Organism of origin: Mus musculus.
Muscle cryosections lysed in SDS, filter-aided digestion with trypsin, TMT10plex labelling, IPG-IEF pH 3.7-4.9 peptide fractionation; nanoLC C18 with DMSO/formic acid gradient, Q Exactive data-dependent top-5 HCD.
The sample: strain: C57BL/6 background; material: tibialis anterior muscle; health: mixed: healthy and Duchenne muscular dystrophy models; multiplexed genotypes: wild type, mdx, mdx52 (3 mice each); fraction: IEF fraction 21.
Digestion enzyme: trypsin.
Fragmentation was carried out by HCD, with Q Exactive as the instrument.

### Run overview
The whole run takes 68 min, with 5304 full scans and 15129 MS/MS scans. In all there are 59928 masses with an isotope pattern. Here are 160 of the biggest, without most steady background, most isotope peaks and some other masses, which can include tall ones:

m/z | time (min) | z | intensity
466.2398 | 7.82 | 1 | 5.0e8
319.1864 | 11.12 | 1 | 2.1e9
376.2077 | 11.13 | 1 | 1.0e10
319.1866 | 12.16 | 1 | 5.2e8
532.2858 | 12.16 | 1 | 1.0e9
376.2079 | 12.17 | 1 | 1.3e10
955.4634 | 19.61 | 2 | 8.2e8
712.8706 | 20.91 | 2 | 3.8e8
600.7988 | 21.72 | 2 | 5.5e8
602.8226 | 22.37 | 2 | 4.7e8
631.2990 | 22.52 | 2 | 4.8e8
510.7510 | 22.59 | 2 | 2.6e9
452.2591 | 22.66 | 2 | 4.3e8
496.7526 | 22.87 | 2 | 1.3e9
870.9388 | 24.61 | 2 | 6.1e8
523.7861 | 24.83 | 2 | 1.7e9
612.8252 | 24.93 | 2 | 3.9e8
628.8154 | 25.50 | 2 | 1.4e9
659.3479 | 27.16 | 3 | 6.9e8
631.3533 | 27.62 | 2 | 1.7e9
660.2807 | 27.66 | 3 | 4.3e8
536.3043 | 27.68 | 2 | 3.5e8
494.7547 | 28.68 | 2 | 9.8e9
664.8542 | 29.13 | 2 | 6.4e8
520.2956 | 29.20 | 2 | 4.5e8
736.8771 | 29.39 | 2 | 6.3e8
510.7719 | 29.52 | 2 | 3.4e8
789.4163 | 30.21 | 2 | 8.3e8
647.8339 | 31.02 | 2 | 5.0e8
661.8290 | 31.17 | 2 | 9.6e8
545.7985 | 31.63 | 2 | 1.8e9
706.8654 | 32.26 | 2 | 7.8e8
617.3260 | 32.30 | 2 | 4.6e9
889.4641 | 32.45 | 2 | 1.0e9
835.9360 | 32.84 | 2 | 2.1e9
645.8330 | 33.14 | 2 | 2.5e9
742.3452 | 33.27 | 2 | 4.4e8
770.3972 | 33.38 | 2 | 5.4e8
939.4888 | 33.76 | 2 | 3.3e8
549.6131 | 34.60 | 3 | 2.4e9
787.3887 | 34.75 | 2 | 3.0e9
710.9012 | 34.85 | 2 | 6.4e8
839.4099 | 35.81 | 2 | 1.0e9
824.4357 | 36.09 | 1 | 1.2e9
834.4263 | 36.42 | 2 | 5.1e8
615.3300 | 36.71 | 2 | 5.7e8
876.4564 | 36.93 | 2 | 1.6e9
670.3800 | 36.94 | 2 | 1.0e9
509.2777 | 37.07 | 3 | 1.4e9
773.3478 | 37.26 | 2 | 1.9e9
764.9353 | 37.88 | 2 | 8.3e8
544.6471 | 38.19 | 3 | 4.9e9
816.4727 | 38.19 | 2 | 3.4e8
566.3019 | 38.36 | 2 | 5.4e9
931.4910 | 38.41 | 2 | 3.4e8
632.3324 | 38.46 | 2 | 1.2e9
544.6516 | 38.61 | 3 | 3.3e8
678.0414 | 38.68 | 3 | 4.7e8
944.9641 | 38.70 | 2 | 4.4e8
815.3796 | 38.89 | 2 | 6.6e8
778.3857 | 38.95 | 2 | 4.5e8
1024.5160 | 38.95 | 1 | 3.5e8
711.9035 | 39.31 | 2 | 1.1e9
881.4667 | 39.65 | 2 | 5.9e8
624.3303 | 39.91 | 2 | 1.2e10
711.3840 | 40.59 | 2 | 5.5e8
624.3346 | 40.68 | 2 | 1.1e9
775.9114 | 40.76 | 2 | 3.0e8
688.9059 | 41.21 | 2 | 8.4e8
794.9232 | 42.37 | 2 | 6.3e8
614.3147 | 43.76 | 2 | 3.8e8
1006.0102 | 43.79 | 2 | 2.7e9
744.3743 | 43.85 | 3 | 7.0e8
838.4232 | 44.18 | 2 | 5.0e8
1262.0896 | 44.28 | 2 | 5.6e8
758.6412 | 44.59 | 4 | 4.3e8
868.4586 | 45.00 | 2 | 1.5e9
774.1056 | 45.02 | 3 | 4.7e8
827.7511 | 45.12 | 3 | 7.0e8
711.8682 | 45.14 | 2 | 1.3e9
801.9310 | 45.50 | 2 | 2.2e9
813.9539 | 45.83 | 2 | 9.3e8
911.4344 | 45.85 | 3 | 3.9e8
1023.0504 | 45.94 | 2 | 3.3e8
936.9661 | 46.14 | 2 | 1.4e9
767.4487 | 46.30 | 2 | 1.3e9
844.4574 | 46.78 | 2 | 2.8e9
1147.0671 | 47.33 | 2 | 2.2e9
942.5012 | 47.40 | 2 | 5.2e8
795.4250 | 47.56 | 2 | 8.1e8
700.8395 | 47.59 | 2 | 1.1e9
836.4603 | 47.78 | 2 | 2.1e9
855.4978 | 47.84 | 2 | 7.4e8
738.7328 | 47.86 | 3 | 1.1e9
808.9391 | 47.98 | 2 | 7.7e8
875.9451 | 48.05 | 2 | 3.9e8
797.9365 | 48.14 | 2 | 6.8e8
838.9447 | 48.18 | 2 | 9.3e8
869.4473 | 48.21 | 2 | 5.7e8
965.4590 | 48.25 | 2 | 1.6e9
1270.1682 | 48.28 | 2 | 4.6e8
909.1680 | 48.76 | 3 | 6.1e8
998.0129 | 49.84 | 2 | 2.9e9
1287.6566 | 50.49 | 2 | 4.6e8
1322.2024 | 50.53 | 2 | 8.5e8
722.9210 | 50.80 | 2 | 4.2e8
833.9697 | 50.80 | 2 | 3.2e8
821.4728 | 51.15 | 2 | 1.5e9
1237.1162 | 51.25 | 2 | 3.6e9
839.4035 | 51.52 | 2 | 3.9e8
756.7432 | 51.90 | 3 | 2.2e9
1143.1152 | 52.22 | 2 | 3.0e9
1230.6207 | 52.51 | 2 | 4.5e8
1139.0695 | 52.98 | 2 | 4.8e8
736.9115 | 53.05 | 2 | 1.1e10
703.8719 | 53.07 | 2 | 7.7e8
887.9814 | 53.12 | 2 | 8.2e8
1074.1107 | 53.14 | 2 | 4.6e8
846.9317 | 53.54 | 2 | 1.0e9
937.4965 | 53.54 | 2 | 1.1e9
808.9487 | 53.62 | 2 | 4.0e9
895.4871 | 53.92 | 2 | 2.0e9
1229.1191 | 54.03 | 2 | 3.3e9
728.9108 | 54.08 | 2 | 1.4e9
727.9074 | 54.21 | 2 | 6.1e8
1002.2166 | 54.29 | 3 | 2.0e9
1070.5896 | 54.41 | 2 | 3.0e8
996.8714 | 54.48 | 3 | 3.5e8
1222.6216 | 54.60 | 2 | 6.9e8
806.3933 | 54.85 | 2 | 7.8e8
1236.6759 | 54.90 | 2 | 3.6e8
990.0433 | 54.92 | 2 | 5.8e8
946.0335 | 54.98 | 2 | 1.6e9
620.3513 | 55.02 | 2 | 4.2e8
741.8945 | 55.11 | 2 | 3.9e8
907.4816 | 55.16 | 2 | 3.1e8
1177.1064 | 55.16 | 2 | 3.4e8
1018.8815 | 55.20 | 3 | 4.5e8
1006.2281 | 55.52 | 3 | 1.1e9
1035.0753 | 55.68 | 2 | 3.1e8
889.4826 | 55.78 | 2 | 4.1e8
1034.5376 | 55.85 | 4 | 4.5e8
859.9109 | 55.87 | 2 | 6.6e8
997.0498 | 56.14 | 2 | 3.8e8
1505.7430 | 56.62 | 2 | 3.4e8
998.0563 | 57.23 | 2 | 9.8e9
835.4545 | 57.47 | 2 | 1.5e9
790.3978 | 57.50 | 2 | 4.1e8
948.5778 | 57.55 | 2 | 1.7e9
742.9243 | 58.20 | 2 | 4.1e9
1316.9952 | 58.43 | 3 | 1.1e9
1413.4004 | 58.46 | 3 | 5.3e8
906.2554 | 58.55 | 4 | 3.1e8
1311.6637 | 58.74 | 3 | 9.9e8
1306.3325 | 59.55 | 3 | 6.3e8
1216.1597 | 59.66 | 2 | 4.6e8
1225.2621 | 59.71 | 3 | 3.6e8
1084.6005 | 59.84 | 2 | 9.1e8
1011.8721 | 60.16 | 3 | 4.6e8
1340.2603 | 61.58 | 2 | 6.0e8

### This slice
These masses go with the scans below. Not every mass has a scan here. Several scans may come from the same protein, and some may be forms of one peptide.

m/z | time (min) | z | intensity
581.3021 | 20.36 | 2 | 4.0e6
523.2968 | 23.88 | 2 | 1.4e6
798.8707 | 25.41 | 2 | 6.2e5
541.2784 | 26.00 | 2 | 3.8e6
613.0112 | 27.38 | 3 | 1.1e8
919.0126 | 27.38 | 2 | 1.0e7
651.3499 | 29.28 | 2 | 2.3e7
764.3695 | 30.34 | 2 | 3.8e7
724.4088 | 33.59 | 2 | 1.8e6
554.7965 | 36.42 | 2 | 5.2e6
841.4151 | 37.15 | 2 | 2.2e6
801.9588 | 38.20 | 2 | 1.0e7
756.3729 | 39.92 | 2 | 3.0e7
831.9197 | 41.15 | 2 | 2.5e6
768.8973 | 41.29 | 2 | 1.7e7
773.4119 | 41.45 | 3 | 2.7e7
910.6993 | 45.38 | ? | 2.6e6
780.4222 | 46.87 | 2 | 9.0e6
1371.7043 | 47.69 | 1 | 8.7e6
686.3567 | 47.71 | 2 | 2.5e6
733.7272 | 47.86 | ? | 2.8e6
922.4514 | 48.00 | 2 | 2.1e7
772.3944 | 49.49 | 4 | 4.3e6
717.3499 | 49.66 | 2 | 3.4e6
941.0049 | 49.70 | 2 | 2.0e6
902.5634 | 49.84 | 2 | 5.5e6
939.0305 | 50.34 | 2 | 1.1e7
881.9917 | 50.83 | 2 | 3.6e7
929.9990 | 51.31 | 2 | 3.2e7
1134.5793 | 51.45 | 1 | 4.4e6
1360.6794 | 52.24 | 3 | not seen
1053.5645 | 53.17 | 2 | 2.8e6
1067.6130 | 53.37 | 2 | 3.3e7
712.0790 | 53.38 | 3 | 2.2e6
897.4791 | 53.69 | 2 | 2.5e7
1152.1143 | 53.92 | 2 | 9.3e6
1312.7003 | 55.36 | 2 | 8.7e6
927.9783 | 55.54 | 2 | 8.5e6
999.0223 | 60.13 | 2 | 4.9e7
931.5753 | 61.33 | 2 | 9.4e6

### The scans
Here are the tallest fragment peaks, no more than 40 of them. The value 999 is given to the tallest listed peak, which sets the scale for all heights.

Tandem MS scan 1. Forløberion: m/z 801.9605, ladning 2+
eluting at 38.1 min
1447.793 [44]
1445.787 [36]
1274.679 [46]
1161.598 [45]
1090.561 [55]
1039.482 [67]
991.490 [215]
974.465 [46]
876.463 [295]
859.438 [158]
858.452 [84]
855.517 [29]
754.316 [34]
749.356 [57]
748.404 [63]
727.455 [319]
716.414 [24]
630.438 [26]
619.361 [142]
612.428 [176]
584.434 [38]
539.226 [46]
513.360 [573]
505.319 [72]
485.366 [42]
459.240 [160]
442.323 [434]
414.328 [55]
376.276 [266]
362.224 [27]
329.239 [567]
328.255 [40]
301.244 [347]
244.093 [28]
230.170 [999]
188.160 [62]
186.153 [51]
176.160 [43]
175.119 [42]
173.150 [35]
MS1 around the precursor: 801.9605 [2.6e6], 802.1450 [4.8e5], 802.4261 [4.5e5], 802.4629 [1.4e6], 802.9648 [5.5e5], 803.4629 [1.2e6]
Peak assignments:
y1 376.276
y2 505.319
y3 619.361
y4 748.404
y5 876.463
y6 991.490
y7 1090.561
y8 1161.598
y9 1274.679
b1 329.239
b2 442.323
b3 513.360
b4 612.428
b5 727.455
b6 855.517
y5-H2O 858.452
y5-NH3 859.438
y6-NH3 974.465
a1 301.244
a2 414.328
a3 485.366
a4 584.434
int N(deam)Q 244.093
cleaved tag 230.170
Ranked matches:
#1 (tmt)-VLAVN(deam)QENEK(tmt) - 99%

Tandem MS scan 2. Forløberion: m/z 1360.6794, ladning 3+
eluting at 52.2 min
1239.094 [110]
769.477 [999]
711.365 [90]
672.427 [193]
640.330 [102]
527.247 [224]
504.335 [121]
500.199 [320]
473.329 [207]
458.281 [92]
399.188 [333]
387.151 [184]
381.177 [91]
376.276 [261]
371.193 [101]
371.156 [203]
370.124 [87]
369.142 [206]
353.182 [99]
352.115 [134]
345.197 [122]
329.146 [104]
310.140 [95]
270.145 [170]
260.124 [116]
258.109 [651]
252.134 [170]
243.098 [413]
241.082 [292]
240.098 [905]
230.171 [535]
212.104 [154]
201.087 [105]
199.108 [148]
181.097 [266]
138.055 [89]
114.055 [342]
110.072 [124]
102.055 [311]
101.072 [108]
Peak assignments: no ion series assigned
Ranked matches: no reliable match

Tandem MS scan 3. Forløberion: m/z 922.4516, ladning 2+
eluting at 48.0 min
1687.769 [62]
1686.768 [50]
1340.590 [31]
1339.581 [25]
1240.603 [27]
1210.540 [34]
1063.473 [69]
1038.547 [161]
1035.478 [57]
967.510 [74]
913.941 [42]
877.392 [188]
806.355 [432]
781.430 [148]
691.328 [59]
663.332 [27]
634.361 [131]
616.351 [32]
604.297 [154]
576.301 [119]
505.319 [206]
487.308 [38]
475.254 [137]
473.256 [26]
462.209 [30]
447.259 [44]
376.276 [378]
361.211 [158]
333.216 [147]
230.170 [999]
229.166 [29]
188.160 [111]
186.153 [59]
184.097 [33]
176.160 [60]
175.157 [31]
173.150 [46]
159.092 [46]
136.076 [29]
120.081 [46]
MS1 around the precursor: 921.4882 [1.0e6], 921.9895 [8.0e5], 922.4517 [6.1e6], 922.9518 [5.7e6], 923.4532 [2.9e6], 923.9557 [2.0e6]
Peak assignments:
y1 376.276
y2 505.319
y3 634.361
y4 781.430
y5 967.510
y6 1038.547
y8 1240.603
b1 361.211
b2 475.254
b3 604.297
b4 691.328
b5 806.355
b6 877.392
b7 1063.473
b8 1210.540
b9 1339.581
y2-H2O 487.308
y3-H2O 616.351
a1 333.216
a2 447.259
a3 576.301
a4 663.332
a7 1035.478
precursor-NH3++ 913.941
immonium F 120.081
immonium W 159.092
cleaved tag 230.170
b9 iso1 1340.590
Ranked matches:
#1 (tmt)-MNESDAWFEEK(tmt) - 99%

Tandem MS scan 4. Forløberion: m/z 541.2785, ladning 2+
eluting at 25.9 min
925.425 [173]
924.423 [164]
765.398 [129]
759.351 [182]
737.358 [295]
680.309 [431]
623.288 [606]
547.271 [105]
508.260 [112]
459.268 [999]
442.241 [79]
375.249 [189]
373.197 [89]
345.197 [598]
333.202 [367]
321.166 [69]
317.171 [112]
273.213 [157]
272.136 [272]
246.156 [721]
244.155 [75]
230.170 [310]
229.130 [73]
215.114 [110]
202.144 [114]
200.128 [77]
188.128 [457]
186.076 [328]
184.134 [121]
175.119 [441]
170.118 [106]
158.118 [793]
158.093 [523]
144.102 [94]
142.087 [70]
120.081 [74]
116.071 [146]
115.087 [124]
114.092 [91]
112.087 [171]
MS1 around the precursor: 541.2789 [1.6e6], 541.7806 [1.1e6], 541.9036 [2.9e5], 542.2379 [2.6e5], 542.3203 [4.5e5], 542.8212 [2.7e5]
Peak assignments:
y1 175.119
y5 459.268
y7 737.358
b1 345.197
b2 508.260
b3 623.288
b4 680.309
y1-NH3 158.093
y2-NH3 215.114
y3-NH3 272.136
y5-NH3 442.241
immonium R-NH3 112.087
cleaved tag 230.170
Ranked matches:
#1 (tmt)-DYDGIGGR - 98%

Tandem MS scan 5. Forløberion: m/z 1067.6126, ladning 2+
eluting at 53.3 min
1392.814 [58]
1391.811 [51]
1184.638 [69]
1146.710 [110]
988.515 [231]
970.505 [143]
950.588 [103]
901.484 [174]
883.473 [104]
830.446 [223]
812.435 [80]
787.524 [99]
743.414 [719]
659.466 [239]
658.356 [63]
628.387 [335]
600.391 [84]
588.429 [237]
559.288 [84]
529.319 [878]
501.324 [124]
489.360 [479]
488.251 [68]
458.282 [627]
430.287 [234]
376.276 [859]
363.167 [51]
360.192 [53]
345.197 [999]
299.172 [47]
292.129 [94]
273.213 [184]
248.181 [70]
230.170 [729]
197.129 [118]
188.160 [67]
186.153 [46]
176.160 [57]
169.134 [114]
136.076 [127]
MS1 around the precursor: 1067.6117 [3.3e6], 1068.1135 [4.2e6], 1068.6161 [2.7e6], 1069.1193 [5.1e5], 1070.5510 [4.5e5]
Peak assignments:
y1 376.276
y2 489.360
y3 588.429
y4 659.466
y5 787.524
y6 950.588
y8 1146.710
y11 1391.811
b1 345.197
b2 458.282
b3 529.319
b4 628.387
b5 743.414
b6 830.446
b7 901.484
b8 988.515
b10 1184.638
b6-H2O 812.435
b7-H2O 883.473
b8-H2O 970.505
a2 430.287
a3 501.324
a4 600.391
int PV-CO 169.134
int PV 197.129
int YQ 292.129
int QAV 299.172
int PVY 360.192
int YQA 363.167
int PVYQ 488.251
int PVYQA 559.288
int PVYQAV 658.356
immonium Y 136.076
cleaved tag 230.170
y11 iso1 1392.814
Ranked matches:
#1 (tmt)-DLAVDSASPVYQAVIK(tmt) - 99%

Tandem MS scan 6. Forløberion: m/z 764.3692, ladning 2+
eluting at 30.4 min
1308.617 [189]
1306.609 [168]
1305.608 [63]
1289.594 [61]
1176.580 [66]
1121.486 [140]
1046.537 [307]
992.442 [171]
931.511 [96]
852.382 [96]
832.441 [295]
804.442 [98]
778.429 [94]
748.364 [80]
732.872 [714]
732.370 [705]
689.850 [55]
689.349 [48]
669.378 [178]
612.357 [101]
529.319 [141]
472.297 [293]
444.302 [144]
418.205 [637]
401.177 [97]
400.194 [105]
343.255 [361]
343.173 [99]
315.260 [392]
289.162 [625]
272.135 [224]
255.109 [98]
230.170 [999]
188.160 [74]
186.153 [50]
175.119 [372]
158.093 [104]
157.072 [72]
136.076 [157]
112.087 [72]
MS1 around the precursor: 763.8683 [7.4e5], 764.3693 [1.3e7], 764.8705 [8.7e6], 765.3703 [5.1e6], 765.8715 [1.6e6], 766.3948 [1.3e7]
Peak assignments:
y1 175.119
y2 289.162
y3 418.205
y7 852.382
b1 343.255
b2 472.297
b3 529.319
y1-NH3 158.093
y2-NH3 272.135
y3-H2O 400.194
y3-NH3 401.177
y9-CH4SO 992.442
y10-CH4SO 1121.486
b4-CH4SO 612.357
b5-CH4SO 669.378
b6-CH4SO 832.441
b7-CH4SO 931.511
b8-CH4SO 1046.537
a1 315.260
a2 444.302
precursor-CH4SO++ 732.370
immonium R-NH3 112.087
immonium Y 136.076
cleaved tag 230.170
precursor-CH4SO++ iso1 732.872
Ranked matches:
#1 (tmt)-IEGM(ox)GYVDENR - 98%

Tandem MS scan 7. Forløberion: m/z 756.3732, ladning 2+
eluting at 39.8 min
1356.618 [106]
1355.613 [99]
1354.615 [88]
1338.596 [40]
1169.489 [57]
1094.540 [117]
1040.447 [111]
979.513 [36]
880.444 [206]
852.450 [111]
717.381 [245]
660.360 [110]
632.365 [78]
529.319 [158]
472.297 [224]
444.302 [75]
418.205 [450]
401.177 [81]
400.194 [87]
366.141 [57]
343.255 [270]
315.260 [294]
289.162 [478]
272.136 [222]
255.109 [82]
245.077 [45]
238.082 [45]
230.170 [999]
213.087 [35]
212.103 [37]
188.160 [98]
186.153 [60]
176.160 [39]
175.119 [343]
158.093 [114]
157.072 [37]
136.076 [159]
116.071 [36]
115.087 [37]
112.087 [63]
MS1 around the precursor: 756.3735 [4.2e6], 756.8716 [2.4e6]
Relative to scan 6, this peptide measures about 15.99 Da lighter. Recurring here: scan 6's b1, b2, b3, y1, y2 and y3.
Peak assignments:
y1 175.119
y2 289.162
y3 418.205
y9 1040.447
y10 1169.489
b1 343.255
b2 472.297
b3 529.319
b4 660.360
b5 717.381
b6 880.444
b7 979.513
b8 1094.540
y1-NH3 158.093
y2-NH3 272.136
y3-H2O 400.194
y3-NH3 401.177
a1 315.260
a2 444.302
a4 632.365
a6 852.450
int DE 245.077
immonium R-NH3 112.087
immonium Y 136.076
cleaved tag 230.170
Ranked matches:
#1 (tmt)-IEGMGYVDENR - 99%

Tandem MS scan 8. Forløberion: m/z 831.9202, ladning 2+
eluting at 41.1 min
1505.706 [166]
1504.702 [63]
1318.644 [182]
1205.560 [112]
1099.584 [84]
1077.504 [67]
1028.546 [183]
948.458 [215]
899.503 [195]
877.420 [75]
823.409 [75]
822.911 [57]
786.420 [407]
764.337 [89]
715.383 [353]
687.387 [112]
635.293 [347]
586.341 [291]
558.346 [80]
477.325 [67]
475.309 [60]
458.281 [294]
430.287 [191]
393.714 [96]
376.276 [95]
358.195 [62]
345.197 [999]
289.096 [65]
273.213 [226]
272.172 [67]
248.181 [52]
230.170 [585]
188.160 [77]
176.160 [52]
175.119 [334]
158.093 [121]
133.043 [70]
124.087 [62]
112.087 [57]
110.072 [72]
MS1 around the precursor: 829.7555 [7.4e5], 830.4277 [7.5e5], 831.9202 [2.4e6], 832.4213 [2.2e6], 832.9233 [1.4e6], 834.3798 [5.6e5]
Peak assignments:
y1 175.119
y5 635.293
y6 764.337
y7 877.420
y8 948.458
y9 1077.504
y10 1205.560
y11 1318.644
b1 345.197
b2 458.281
b3 586.341
b4 715.383
b5 786.420
b6 899.503
b7 1028.546
b8 1099.584
y1-NH3 158.093
a2 430.287
a3 558.346
a4 687.387
precursor-H2O++ 822.911
precursor-NH3++ 823.409
int C(cam)Q 289.096
immonium R-NH3 112.087
immonium C(cam) 133.043
cleaved tag 230.170
Ranked matches:
#1 (tmt)-DIQEALEAC(cam)QTR - 99%

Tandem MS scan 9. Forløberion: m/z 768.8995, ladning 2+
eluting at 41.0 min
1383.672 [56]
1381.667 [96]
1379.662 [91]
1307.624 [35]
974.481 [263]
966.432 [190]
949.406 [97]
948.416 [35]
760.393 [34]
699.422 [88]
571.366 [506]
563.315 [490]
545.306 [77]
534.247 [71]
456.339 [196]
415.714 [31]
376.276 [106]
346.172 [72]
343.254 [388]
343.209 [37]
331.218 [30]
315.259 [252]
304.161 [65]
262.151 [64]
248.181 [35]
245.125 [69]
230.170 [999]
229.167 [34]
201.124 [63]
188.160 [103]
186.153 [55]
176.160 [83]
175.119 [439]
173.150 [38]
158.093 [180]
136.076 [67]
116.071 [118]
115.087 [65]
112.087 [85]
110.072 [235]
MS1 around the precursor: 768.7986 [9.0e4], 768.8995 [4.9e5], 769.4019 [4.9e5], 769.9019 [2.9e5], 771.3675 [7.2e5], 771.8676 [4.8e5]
Peak assignments:
y1 175.119
y2 262.151
y5 563.315
y8 966.432
b1 343.254
b2 456.339
b3 571.366
b4 699.422
b6 974.481
y1-NH3 158.093
y2-NH3 245.125
y3-NH3 346.172
y5-H2O 545.306
y8-H2O 948.416
y8-NH3 949.406
a1 315.259
int LS 201.124
immonium R-NH3 112.087
cleaved tag 230.170
Ranked matches:
#1 (tmt)-LLDQC(cam)DLSTSR - 99%

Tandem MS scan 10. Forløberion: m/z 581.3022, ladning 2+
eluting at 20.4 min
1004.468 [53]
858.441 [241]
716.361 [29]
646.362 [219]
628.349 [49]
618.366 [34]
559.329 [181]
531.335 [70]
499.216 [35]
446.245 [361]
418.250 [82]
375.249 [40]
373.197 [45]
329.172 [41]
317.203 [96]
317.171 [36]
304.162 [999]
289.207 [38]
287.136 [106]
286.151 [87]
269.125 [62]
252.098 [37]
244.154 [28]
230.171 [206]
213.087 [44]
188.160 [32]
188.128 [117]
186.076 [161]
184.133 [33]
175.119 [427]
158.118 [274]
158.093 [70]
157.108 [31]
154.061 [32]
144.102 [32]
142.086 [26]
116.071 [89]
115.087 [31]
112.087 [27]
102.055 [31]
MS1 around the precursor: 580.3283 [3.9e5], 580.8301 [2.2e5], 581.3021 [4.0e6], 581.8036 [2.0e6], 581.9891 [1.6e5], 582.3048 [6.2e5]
Peak assignments:
y1 175.119
y2 304.162
y6 716.361
b1 317.203
b2 446.245
b3 559.329
b4 646.362
b6 858.441
y1-H2O 157.108
y1-NH3 158.093
y2-H2O 286.151
y2-NH3 287.136
y4-NH3 499.216
b4-H2O 628.349
a1 289.207
a2 418.250
a3 531.335
a4 618.366
int PD 213.087
immonium E 102.055
immonium R-NH3 112.087
cleaved tag 230.171
Ranked matches:
#1 (tmt)-SEISPDER - 99%

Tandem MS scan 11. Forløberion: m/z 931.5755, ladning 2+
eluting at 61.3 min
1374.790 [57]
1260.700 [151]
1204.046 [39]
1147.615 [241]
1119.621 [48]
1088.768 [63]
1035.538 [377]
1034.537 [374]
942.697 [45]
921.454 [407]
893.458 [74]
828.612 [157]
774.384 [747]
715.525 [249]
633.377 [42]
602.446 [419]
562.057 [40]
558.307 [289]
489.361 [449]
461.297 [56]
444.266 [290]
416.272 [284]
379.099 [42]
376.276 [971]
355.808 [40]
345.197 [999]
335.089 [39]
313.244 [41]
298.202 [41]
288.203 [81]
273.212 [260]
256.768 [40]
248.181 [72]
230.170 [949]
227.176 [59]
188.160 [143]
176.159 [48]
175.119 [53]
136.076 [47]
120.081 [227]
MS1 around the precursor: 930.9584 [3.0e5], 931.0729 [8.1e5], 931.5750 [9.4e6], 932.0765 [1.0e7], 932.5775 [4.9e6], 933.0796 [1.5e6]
Peak assignments:
y1 376.276
y2 489.361
y3 602.446
y4 715.525
y5 828.612
y7 1088.768
b1 345.197
b2 444.266
b3 558.307
b5 774.384
b6 921.454
b7 1034.537
b8 1147.615
b9 1260.700
a2 416.272
a6 893.458
a8 1119.621
int LL 227.176
immonium F 120.081
cleaved tag 230.170
b7 iso1 1035.538
Ranked matches:
#1 (tmt)-DVNTDFLLILLK(tmt) - 99%

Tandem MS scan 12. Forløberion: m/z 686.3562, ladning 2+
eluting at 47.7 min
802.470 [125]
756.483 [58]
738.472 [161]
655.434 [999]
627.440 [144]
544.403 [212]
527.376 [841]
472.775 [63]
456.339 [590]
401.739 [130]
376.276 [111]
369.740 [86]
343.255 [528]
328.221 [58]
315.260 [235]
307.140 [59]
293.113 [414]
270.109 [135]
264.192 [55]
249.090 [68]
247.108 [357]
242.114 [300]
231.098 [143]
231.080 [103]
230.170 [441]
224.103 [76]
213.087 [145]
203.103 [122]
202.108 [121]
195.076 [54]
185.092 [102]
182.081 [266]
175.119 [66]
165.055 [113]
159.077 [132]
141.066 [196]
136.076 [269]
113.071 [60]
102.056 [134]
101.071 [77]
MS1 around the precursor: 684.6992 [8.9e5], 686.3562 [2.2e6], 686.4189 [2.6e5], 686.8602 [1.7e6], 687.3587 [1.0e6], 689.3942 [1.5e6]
Peak assignments:
y1 182.081
b1 343.255
b2 456.339
b3 527.376
b4 655.434
b5 802.470
y2-H2O 293.113
b5-CH4SO 738.472
a1 315.260
a4 627.440
int TG-H2O 141.066
int TG 159.077
int TE-CO 203.103
int TE-H2O 213.087
int M(ox)T-H2O 231.080
int TE 231.098
int M(ox)T 249.090
immonium Q 101.071
immonium E 102.056
immonium Y 136.076
cleaved tag 230.170
Ranked matches:
#1 (tmt)-ILAQM(ox)TGTEY - 99%

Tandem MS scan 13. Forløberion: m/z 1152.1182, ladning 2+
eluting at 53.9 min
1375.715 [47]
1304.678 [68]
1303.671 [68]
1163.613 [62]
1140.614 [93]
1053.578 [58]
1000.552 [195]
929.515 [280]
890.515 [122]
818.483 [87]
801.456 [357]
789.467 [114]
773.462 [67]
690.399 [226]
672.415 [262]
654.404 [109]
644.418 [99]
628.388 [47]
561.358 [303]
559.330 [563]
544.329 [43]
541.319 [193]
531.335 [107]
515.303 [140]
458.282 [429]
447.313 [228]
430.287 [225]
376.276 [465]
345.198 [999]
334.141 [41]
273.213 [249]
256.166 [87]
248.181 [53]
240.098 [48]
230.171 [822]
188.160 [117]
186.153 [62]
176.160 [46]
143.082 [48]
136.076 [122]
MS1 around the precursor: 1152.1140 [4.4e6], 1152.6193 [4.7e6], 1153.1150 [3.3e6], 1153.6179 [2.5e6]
Peak assignments:
y1 376.276
y2 447.313
y3 561.358
y4 690.399
y5 789.467
y6 890.515
y7 1053.578
y8 1140.614
y9 1303.671
b1 345.198
b2 458.282
b3 559.330
b4 672.415
b5 801.456
b6 929.515
b7 1000.552
b8 1163.613
y3-NH3 544.329
b3-H2O 541.319
b4-H2O 654.404
a2 430.287
a3 531.335
a4 644.418
a5 773.462
immonium Y 136.076
cleaved tag 230.171
y9 iso1 1304.678
Ranked matches:
#1 (tmt)-DLTLEQAYSYTVENAK(tmt) - 99%

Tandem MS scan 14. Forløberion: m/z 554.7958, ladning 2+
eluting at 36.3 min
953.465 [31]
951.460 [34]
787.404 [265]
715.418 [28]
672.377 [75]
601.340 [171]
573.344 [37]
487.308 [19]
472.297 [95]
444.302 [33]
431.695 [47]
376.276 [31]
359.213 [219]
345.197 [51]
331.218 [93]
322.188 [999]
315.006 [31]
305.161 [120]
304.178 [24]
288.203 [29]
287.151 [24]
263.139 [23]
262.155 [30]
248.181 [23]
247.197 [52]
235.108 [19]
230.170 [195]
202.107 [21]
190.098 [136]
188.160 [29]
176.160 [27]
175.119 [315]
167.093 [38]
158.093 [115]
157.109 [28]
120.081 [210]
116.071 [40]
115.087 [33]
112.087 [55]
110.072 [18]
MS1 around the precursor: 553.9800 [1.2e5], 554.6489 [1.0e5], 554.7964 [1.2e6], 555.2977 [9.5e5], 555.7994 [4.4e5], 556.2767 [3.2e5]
Peak assignments:
y1 175.119
y2 322.188
b1 359.213
b2 472.297
b3 601.340
b4 672.377
b5 787.404
y1-H2O 157.109
y1-NH3 158.093
y2-H2O 304.178
y2-NH3 305.161
a1 331.218
a2 444.302
a3 573.344
immonium R-NH3 112.087
immonium F 120.081
cleaved tag 230.170
Ranked matches:
#1 (tmt)-ELEADFR - 99%

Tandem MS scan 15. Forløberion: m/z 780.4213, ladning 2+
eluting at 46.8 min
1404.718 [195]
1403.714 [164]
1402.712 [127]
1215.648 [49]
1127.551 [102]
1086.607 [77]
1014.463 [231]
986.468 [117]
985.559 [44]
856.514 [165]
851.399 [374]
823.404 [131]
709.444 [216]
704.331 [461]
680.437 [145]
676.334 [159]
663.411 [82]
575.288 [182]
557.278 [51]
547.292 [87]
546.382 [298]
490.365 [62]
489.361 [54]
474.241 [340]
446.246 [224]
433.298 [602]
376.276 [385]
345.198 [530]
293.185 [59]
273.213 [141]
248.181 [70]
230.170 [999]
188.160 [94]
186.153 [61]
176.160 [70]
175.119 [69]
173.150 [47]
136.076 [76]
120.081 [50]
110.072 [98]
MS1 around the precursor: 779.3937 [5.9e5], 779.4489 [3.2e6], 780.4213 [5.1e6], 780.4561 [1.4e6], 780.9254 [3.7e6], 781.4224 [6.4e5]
Peak assignments:
y1 376.276
y2 433.298
y3 546.382
y4 709.444
y5 856.514
y6 985.559
y7 1086.607
y8 1215.648
b1 345.198
b2 474.241
b3 575.288
b4 704.331
b5 851.399
b6 1014.463
b7 1127.551
b3-H2O 557.278
a2 446.246
a3 547.292
a4 676.334
a5 823.404
a6 986.468
immonium F 120.081
immonium Y 136.076
cleaved tag 230.170
Ranked matches:
#1 (tmt)-DETEFYLGK(tmt) - 99%

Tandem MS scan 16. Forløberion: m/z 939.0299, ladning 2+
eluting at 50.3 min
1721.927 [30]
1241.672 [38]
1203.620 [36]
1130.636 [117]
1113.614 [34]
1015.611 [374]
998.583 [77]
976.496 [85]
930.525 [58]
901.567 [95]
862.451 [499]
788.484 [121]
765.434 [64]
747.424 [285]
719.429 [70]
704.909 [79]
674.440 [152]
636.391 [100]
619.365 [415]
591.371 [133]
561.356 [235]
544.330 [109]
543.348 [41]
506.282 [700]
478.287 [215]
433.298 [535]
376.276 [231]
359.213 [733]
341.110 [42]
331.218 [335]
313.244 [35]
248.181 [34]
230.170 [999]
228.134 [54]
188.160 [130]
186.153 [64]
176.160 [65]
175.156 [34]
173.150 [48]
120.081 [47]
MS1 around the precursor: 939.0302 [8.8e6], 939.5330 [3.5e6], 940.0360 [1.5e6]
Peak assignments:
y1 376.276
y2 433.298
y3 561.356
y4 674.440
y5 788.484
y6 901.567
y7 1015.611
y8 1130.636
b1 359.213
b2 506.282
b3 619.365
b4 747.424
b5 862.451
b6 976.496
b8 1203.620
y3-H2O 543.348
y3-NH3 544.330
y7-NH3 998.583
y8-NH3 1113.614
y9-NH3 1241.672
a1 331.218
a2 478.287
a3 591.371
a4 719.429
precursor-NH3++ 930.525
int NL 228.134
immonium F 120.081
cleaved tag 230.170
Ranked matches:
#1 (tmt)-EFLQN(deam)NLNLQGK(tmt) - 99%

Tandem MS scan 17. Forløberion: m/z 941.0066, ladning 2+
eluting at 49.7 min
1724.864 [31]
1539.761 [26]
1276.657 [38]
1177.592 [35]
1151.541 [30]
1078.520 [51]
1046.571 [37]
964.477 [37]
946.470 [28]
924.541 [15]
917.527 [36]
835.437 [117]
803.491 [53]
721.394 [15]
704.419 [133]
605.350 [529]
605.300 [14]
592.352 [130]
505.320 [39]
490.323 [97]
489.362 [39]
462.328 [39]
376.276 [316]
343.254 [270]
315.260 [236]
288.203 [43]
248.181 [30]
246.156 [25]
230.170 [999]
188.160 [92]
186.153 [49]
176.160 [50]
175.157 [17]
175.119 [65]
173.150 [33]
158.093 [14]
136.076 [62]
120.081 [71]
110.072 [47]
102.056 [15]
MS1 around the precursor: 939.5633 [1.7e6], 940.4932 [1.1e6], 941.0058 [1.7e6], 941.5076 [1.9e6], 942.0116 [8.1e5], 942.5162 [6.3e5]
Peak assignments:
y1 376.276
y2 505.320
y3 592.352
y4 721.394
y6 835.437
y7 964.477
y8 1078.520
y9 1177.592
y10 1276.657
b1 343.254
b2 490.323
b3 605.350
b4 704.419
b5 803.491
b6 917.527
b7 1046.571
y7-H2O 946.470
a1 315.260
a2 462.328
immonium E 102.056
immonium F 120.081
cleaved tag 230.170
Ranked matches:
#1 (tmt)-IFDVVNEGGESEK(tmt) - 99%

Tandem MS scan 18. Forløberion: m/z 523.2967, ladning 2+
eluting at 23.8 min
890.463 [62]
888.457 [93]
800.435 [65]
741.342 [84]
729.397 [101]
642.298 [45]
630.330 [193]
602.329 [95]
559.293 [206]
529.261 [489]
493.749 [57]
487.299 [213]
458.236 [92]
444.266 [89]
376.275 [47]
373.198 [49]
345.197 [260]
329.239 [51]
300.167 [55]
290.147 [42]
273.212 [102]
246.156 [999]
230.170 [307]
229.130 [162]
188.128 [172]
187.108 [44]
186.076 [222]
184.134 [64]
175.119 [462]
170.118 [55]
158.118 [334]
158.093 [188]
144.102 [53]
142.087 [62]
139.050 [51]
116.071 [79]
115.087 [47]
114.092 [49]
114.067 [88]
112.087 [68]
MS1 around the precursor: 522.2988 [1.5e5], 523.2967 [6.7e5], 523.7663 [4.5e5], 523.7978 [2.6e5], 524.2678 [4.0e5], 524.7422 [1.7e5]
Peak assignments:
y1 175.119
y2 246.156
y5 487.299
y6 602.329
b1 329.239
b2 444.266
b3 559.293
b4 630.330
b5 729.397
b6 800.435
y1-NH3 158.093
y2-NH3 229.130
y3-NH3 300.167
immonium R-NH3 112.087
cleaved tag 230.170
Ranked matches:
#1 (tmt)-VDDAVAAR - 99%

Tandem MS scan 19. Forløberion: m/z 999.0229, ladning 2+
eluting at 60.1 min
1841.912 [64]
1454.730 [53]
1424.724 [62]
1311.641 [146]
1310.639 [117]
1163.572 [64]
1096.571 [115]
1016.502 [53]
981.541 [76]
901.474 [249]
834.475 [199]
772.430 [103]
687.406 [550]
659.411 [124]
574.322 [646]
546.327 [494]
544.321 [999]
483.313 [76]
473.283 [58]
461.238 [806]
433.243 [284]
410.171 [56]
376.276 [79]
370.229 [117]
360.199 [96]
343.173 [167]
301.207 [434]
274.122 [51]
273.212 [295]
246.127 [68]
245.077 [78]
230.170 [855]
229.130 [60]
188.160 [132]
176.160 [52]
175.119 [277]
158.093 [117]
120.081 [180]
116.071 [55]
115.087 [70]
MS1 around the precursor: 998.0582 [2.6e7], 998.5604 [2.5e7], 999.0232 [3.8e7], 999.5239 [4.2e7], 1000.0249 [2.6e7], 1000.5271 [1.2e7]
Peak assignments:
y1 175.119
y4 360.199
y5 473.283
y6 544.321
y8 772.430
y9 901.474
y10 1016.502
y11 1163.572
y12 1310.639
b1 301.207
b2 461.238
b3 574.322
b4 687.406
b5 834.475
b6 981.541
b7 1096.571
y1-NH3 158.093
y2-NH3 229.130
y4-NH3 343.173
a1 273.212
a2 433.243
a3 546.327
a4 659.411
int DE 245.077
int C(cam)L-CO 246.127
int C(cam)L 274.122
int FFD 410.171
immonium F 120.081
cleaved tag 230.170
y12 iso1 1311.641
Ranked matches:
#1 (tmt)-AC(cam)LIFFDEIDAIGGAR - 99%

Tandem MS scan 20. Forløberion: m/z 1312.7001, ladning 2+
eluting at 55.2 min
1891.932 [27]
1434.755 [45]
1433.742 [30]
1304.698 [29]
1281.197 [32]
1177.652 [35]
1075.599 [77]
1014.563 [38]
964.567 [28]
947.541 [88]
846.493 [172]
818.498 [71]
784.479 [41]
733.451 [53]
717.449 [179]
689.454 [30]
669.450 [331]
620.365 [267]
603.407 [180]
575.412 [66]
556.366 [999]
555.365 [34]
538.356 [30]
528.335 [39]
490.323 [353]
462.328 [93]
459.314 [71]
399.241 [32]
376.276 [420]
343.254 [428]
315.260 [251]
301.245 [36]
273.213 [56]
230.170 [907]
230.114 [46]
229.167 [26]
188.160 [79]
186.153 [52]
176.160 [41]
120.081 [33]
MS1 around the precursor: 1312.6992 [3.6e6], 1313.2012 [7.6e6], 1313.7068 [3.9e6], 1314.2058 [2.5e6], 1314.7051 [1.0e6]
Peak assignments:
y1 376.276
y3 620.365
y4 733.451
b1 343.254
b2 490.323
b3 603.407
b4 717.449
b5 846.493
b6 947.541
b7 1075.599
b9 1304.698
b10 1433.742
y2-CH4SO 459.314
y3-CH4SO 556.366
y4-CH4SO 669.450
y5-CH4SO 784.479
y7-CH4SO 1014.563
a1 315.260
a2 462.328
a3 575.412
a4 689.454
a5 818.498
int TQ 230.114
immonium F 120.081
cleaved tag 230.170
b10 iso1 1434.755
Ranked matches:
#1 (tmt)-LFLNETQTQEITEDIPM(ox)K(tmt) - 99%

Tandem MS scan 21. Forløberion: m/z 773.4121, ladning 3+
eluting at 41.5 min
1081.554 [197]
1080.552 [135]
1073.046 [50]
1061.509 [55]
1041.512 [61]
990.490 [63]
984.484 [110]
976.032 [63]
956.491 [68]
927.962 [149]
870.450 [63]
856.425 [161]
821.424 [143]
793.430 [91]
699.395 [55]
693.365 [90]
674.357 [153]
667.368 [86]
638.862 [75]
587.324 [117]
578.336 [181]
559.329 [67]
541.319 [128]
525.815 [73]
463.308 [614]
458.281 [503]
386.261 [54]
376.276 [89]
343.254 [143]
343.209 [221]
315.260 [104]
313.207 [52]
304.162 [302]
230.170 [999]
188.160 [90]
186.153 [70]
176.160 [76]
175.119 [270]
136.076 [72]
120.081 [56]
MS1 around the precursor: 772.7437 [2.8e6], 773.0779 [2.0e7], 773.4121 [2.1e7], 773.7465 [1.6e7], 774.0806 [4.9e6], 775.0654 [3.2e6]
Peak assignments:
y1 376.276
y2 463.308
y3 578.336
y4 693.365
y5++ 525.815
y7++ 638.862
y8++ 667.368
b1 343.254
b2 458.281
b3 587.324
b4 674.357
b5 821.424
b6 984.484
b7 1041.512
b11++ 870.450
b12++ 927.962
a1 315.260
a3 559.329
a5 793.430
a6 956.491
immonium F 120.081
immonium Y 136.076
cleaved tag 230.170
Ranked matches:
#1 (tmt)-LDESFYGPEK(tmt)DDSK(tmt) with an M+1 precursor - 99%

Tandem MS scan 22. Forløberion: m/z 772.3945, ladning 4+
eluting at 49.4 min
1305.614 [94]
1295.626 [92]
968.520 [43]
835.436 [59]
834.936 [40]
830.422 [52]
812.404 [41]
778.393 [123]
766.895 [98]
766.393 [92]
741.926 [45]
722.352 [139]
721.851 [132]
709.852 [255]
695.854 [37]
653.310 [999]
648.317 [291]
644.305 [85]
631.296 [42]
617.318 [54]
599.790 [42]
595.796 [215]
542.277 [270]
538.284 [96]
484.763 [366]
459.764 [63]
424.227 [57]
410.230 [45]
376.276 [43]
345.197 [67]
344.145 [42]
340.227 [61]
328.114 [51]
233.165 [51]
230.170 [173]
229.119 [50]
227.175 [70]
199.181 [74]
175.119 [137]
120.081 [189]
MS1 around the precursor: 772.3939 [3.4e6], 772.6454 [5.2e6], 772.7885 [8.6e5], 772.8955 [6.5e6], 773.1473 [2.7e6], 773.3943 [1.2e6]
Peak assignments:
y1 175.119
y3++ 340.227
y5 968.520
y5++ 484.763
y6++ 542.277
y7++ 599.790
y8 1295.626
y8++ 648.317
y9++ 721.851
y10++ 778.393
y11++ 834.936
b1 345.197
b6++ 424.227
b8++ 538.284
b9++ 595.796
b10 1305.614
b10++ 653.310
b11++ 709.852
b12++ 766.393
b6-NH3 830.422
b10-H2O++ 644.305
int LI-CO 199.181
int LI 227.175
int VE 229.119
int PDD 328.114
int VED 344.145
immonium F 120.081
cleaved tag 230.170
y9++ iso1 722.352
b12++ iso1 766.895
y11++ iso1 835.436
Ranked matches:
#1 (tmt)-DRTSGTVEDDLIIFPDDC(cam)EFK(tmt)R - 99%

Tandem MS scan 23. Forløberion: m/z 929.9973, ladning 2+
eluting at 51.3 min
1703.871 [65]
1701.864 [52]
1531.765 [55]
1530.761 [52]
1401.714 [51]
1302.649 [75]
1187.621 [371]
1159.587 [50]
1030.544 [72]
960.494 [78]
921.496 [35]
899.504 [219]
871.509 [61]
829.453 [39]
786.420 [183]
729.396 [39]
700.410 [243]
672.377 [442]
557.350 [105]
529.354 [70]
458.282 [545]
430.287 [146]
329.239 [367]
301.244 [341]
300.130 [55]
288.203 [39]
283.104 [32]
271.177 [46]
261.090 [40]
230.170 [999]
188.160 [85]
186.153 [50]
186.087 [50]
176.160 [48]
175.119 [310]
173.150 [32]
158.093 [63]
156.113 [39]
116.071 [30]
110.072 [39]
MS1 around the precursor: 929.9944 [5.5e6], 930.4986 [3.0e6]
Peak assignments:
y1 175.119
y2 288.203
y7 700.410
y8 829.453
y9 960.494
y12 1187.621
y13 1302.649
y14 1401.714
y15 1530.761
b1 329.239
b2 458.282
b3 557.350
b4 672.377
b5 729.396
b6 786.420
b7 899.504
b8 1030.544
b9 1159.587
y1-NH3 158.093
y2-NH3 271.177
a1 301.244
a2 430.287
a7 871.509
int GQ 186.087
int ME 261.090
int GGGQ 300.130
cleaved tag 230.170
y15 iso1 1531.765
Ranked matches:
#1 (tmt)-VEVDGGIMEGGGQILR - 99%

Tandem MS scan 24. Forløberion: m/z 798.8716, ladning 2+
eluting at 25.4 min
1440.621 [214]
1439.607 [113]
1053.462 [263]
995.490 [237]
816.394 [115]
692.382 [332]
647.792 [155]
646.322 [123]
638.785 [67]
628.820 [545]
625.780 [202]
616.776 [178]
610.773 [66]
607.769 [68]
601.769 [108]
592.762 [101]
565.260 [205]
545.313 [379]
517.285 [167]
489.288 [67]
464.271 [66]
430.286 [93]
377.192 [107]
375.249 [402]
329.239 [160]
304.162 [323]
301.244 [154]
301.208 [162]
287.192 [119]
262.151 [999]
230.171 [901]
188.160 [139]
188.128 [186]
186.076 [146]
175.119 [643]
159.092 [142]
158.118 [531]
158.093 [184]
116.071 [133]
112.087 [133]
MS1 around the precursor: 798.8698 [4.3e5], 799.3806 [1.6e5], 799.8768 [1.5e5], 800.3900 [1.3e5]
Peak assignments:
y1 175.119
y2 304.162
b1 287.192
b3 517.285
b4 646.322
y1-NH3 158.093
b6-H2O 816.394
a3 489.288
immonium R-NH3 112.087
immonium W 159.092
cleaved tag 230.171
Ranked matches:
#1 (tmt)-GTEETSWSGEER - 85%
#2 other - 15%

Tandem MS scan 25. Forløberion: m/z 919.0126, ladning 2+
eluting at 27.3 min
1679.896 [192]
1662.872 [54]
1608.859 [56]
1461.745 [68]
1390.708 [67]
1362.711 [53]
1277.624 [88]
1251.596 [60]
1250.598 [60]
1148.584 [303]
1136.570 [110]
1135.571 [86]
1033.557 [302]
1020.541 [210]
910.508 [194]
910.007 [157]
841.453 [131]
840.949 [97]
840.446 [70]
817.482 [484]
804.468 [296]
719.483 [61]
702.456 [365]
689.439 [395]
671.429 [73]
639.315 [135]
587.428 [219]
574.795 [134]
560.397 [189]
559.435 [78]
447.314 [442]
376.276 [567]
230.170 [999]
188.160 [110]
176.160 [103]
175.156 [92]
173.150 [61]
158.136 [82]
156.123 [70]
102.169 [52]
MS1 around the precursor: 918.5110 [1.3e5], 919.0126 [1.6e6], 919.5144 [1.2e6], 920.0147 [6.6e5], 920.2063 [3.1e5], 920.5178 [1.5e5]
Peak assignments:
y1 376.276
y2 447.314
y3 560.397
y4 689.439
y5 804.468
y7 1020.541
y8 1135.571
y9 1250.598
b1 587.428
b2 702.456
b3 817.482
b5 1033.557
b6 1148.584
b6++ 574.795
b7 1277.624
b7++ 639.315
b8 1390.708
b9 1461.745
y4-H2O 671.429
a1 559.435
a8 1362.711
precursor-H2O++ 910.007
cleaved tag 230.170
precursor-H2O++ iso1 910.508
y8 iso1 1136.570
y9 iso1 1251.596
Ranked matches:
#1 (tmt)-K(tmt)DDTDDEIAK(tmt) - 99%

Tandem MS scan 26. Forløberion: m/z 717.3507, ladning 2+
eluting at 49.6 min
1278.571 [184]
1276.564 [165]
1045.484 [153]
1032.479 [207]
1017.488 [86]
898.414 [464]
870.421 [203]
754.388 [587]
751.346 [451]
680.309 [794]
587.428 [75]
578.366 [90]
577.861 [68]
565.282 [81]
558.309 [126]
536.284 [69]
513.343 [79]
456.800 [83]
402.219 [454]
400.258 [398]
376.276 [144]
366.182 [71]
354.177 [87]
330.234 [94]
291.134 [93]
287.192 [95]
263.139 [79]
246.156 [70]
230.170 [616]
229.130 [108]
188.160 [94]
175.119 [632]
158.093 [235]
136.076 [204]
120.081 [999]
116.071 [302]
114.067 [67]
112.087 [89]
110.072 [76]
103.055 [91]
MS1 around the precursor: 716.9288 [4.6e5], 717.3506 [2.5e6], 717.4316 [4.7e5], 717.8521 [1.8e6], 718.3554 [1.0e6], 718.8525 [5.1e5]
Peak assignments:
y1 175.119
y2 246.156
y4 536.284
y6 754.388
y8 1032.479
b1 287.192
b2 402.219
b3 565.282
b4 680.309
b5 751.346
b6 898.414
b7 1045.484
y1-NH3 158.093
y2-NH3 229.130
a6 870.421
a7 1017.488
int FE(me)-CO 263.139
int FE(me) 291.134
int AFF 366.182
immonium R-NH3 112.087
immonium F 120.081
immonium Y 136.076
cleaved tag 230.170
Ranked matches:
#1 (tmt)-GDYDAFFE(me)AR - 90%

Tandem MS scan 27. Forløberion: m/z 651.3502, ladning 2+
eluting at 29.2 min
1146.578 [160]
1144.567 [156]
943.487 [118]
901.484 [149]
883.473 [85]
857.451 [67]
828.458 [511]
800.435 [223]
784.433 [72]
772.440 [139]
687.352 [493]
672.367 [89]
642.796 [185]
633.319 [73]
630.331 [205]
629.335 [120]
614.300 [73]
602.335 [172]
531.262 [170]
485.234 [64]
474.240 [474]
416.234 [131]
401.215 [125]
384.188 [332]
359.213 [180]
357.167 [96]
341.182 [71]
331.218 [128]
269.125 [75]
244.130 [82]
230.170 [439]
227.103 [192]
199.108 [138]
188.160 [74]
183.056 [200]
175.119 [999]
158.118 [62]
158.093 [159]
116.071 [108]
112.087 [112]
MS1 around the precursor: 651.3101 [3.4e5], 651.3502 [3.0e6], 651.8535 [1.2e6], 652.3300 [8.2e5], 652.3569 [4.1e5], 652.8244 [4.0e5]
Peak assignments:
y1 175.119
y3 401.215
y6 672.367
y8 828.458
y9 943.487
b1 359.213
b2 474.240
b3 531.262
b4 630.331
b5 687.352
b6 800.435
b7 901.484
y1-NH3 158.093
y3-NH3 384.188
y4-NH3 485.234
b7-H2O 883.473
a1 331.218
a4 602.335
a6 772.440
int TP 199.108
int PE 227.103
immonium R-NH3 112.087
cleaved tag 230.170
Ranked matches:
#1 (tmt)-EN(deam)GVGITPER - 99%

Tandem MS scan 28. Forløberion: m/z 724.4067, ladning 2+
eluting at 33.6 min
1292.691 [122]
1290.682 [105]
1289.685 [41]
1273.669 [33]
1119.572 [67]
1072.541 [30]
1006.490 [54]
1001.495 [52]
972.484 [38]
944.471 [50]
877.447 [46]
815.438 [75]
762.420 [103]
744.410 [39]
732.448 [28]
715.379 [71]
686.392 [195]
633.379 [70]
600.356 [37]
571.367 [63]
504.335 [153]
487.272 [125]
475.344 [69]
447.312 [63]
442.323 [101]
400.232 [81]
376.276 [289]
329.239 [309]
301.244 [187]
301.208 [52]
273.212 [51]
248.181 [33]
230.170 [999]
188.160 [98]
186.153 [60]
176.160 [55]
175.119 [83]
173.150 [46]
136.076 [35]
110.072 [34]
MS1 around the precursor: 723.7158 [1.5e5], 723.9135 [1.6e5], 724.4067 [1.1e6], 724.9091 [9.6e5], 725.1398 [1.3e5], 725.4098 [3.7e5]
Peak assignments:
y1 376.276
y2 447.312
y3 504.335
y4 633.379
y5 762.420
y6 877.447
y7 1006.490
y8 1119.572
b1 329.239
b2 442.323
b3 571.367
b4 686.392
b5 815.438
b6 944.471
b7 1001.495
b8 1072.541
y5-H2O 744.410
a1 301.244
cleaved tag 230.170
Ranked matches:
#1 (tmt)-VLEDEEGAK(tmt) - 99%

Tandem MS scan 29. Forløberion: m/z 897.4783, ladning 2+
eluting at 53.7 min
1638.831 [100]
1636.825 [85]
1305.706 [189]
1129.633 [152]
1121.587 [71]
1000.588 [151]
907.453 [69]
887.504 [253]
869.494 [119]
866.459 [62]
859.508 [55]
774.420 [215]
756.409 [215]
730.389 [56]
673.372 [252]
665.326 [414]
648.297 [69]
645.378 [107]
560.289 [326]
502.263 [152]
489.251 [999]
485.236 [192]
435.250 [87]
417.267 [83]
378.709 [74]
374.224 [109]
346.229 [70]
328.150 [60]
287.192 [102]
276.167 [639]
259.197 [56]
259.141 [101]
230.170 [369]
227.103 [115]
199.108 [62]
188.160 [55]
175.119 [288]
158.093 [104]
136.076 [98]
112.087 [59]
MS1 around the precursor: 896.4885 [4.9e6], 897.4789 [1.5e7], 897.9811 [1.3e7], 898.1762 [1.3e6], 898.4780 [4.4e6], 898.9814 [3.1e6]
Peak assignments:
y1 175.119
y2 276.167
y4 502.263
y5 665.326
y7 907.453
y9 1121.587
y11 1305.706
b1 287.192
b2 374.224
b3 489.251
b4 560.289
b5 673.372
b6 774.420
b7 887.504
b8 1000.588
b9 1129.633
y1-NH3 158.093
y2-NH3 259.141
y4-NH3 485.236
y5-NH3 648.297
b6-H2O 756.409
b7-H2O 869.494
a1 259.197
a2 346.229
a5 645.378
a7 859.508
int PE-CO 199.108
int PE 227.103
int PET 328.150
immonium R-NH3 112.087
immonium Y 136.076
cleaved tag 230.170
Ranked matches:
#1 (tmt)-GSDALTLLEYPETR - 99%

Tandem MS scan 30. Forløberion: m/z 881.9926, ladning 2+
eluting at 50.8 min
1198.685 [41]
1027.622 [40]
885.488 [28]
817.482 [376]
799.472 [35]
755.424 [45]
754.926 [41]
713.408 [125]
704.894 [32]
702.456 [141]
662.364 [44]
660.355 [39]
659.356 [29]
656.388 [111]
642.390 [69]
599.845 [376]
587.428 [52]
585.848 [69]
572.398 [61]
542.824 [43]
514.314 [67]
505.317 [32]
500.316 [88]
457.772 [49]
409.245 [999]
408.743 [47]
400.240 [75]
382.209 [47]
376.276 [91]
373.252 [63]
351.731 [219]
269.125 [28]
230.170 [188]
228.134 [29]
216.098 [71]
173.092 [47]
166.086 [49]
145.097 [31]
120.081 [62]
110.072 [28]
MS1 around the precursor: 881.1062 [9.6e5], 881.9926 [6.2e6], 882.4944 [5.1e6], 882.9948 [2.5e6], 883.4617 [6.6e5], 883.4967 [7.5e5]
Peak assignments:
y1 166.086
b1 587.428
b2 702.456
b3 817.482
b5 1027.622
b6++ 542.824
b7 1198.685
b7++ 599.845
b8++ 656.388
b9++ 713.408
b3-H2O 799.472
b9-NH3++ 704.894
b10-H2O++ 754.926
b10-NH3++ 755.424
int PIGN 382.209
immonium F 120.081
cleaved tag 230.170
Ranked matches:
#1 (tmt)-K(tmt)DDPIGNLNTAF - 99%

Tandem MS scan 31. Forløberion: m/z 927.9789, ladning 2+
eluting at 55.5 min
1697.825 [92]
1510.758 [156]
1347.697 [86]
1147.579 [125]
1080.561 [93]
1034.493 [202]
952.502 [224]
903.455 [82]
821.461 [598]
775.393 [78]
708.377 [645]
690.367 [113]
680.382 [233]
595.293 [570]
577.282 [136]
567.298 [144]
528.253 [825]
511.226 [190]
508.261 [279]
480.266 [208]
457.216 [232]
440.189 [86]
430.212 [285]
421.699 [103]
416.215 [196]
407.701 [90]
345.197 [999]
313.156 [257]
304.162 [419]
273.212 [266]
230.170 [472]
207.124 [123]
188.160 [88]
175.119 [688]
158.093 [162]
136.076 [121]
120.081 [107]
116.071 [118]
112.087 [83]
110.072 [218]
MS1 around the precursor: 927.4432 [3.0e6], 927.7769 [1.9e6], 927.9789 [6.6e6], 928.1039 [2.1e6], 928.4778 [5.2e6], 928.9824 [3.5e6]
Peak assignments:
y1 175.119
y2 304.162
y6 775.393
y7 903.455
y8 1034.493
y9 1147.579
y11 1347.697
y12 1510.758
b1 345.197
b2 508.261
b3 595.293
b4 708.377
b5 821.461
b6 952.502
b7 1080.561
y1-NH3 158.093
b3-H2O 577.282
b4-H2O 690.367
a2 480.266
a3 567.298
a4 680.382
immonium R-NH3 112.087
immonium Y 136.076
cleaved tag 230.170
Ranked matches:
#1 (tmt)-DYSLIMQTLQEER - 99%

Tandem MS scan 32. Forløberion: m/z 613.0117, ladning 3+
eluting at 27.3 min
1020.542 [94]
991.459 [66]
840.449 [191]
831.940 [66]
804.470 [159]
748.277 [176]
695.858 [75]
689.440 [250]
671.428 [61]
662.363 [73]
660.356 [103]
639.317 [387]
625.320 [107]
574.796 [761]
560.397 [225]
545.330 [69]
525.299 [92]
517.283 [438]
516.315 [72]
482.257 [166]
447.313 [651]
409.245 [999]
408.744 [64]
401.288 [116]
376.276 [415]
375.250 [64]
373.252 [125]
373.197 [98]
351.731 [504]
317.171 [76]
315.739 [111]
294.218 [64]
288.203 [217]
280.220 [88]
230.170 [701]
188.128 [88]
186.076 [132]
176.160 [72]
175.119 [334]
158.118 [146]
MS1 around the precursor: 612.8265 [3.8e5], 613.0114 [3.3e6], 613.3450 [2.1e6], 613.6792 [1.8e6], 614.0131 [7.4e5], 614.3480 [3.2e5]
The same neutral mass as scan 25, in a different charge state and at about the same time. The peaks in common include that scan's b6++, b7++, y1, y2, y3, y4, y5 and y7.
Peak assignments:
y1 376.276
y2 447.313
y3 560.397
y4 689.440
y5 804.470
y7 1020.542
b1++ 294.218
b2++ 351.731
b3++ 409.245
b5++ 517.283
b6++ 574.796
b7++ 639.317
b8++ 695.858
y4-H2O 671.428
cleaved tag 230.170
Ranked matches:
#1 (tmt)-K(tmt)DDTDDEIAK(tmt) - 99%

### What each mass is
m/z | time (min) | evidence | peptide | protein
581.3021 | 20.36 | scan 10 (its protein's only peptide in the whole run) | (tmt)-SEISPDER | Sec24d (rests on one peptide)
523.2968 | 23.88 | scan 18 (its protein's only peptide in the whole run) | (tmt)-VDDAVAAR | Tmem141 (rests on one peptide)
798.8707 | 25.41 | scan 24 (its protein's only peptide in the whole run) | (tmt)-GTEETSWSGEER | Scaf1 (rests on one peptide)
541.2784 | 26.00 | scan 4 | (tmt)-DYDGIGGR | Ddx3x (or a close relative)
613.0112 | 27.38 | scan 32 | (tmt)-K(tmt)DDTDDEIAK(tmt) | Canx
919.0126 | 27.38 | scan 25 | (tmt)-K(tmt)DDTDDEIAK(tmt) | Canx
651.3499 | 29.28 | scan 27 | (tmt)-EN(deam)GVGITPER | Map4
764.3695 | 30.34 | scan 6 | (tmt)-IEGM(ox)GYVDENR | Map4
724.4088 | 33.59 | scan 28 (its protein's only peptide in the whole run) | (tmt)-VLEDEEGAK(tmt) | Exosc7 (rests on one peptide)
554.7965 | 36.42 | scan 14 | (tmt)-ELEADFR | Cog4
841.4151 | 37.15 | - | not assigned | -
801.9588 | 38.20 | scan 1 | (tmt)-VLAVN(deam)QENEK(tmt) | Actn3
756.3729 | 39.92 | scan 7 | (tmt)-IEGMGYVDENR | Map4
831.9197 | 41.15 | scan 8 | (tmt)-DIQEALEAC(cam)QTR | Tmcc1
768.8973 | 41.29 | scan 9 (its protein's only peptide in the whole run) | (tmt)-LLDQC(cam)DLSTSR | Kctd3 (rests on one peptide)
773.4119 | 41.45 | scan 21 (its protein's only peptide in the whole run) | (tmt)-LDESFYGPEK(tmt)DDSK(tmt) with an M+1 precursor | Cmya5 (rests on one peptide)
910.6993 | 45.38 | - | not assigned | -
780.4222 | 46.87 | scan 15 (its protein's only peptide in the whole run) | (tmt)-DETEFYLGK(tmt) | Rpl35a (rests on one peptide)
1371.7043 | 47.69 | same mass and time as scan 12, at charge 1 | (tmt)-ILAQM(ox)TGTEY | Ldb3
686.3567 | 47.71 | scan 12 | (tmt)-ILAQM(ox)TGTEY | Ldb3
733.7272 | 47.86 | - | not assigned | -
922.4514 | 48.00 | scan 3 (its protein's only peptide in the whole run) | (tmt)-MNESDAWFEEK(tmt) | Snx2 (rests on one peptide)
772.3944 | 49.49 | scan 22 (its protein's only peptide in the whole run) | (tmt)-DRTSGTVEDDLIIFPDDC(cam)EFK(tmt)R | Adrm1 (rests on one peptide)
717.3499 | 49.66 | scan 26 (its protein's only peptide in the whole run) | (tmt)-GDYDAFFE(me)AR | Sh3bgrl (rests on one peptide)
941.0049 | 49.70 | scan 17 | (tmt)-IFDVVNEGGESEK(tmt) | Ryr1
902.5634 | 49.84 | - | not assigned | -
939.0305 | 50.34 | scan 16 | (tmt)-EFLQN(deam)NLNLQGK(tmt) | Ryr1
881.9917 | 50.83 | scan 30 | (tmt)-K(tmt)DDPIGNLNTAF | Actn3
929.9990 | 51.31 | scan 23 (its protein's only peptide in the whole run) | (tmt)-VEVDGGIMEGGGQILR | RtcA (rests on one peptide)
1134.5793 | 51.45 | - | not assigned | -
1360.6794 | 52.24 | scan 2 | not assigned | -
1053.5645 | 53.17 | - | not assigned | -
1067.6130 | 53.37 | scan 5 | (tmt)-DLAVDSASPVYQAVIK(tmt) | Ldb3
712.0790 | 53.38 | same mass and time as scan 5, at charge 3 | (tmt)-DLAVDSASPVYQAVIK(tmt) | Ldb3
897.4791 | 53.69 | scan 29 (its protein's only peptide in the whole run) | (tmt)-GSDALTLLEYPETR | Cdk5rap3 (rests on one peptide)
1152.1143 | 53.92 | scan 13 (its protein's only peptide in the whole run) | (tmt)-DLTLEQAYSYTVENAK(tmt) | Wars1 (rests on one peptide)
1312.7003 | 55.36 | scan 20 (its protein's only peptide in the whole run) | (tmt)-LFLNETQTQEITEDIPM(ox)K(tmt) | Iars1 (rests on one peptide)
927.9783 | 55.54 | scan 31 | (tmt)-DYSLIMQTLQEER | Tmcc1
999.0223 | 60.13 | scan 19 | (tmt)-AC(cam)LIFFDEIDAIGGAR | Psmc2
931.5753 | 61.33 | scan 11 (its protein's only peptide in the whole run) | (tmt)-DVNTDFLLILLK(tmt) | Dhx30 (rests on one peptide)

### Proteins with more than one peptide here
- Scans 1 and 30: 2 peptides of Alpha-actinin-3 (Actn3, O88990). These scans cover residues 211-222 and 278-287 of its 900 residues.
- Scans 5 and 12: 2 peptides of LIM domain-binding protein 3 (Ldb3, Q9JKS4). These scans cover residues 233-248 and 274-283 of its 723 residues.
- Scans 6, 7 and 27: 2 peptides of Microtubule-associated protein (Map4, A0A0G2JFH2). These scans cover residues 721-731 and 854-863 of its 1441 residues.
- Scans 8 and 31: 2 peptides of Transmembrane and coiled-coil domains protein 1 (Tmcc1, Q69ZZ6). These scans cover residues 486-498 and 543-554 of its 649 residues.
- Scans 16 and 17: 2 peptides of Ryanodine receptor 1 (Ryr1, E9PZQ0). These scans cover residues 3552-3563 and 4221-4233 of its 5035 residues.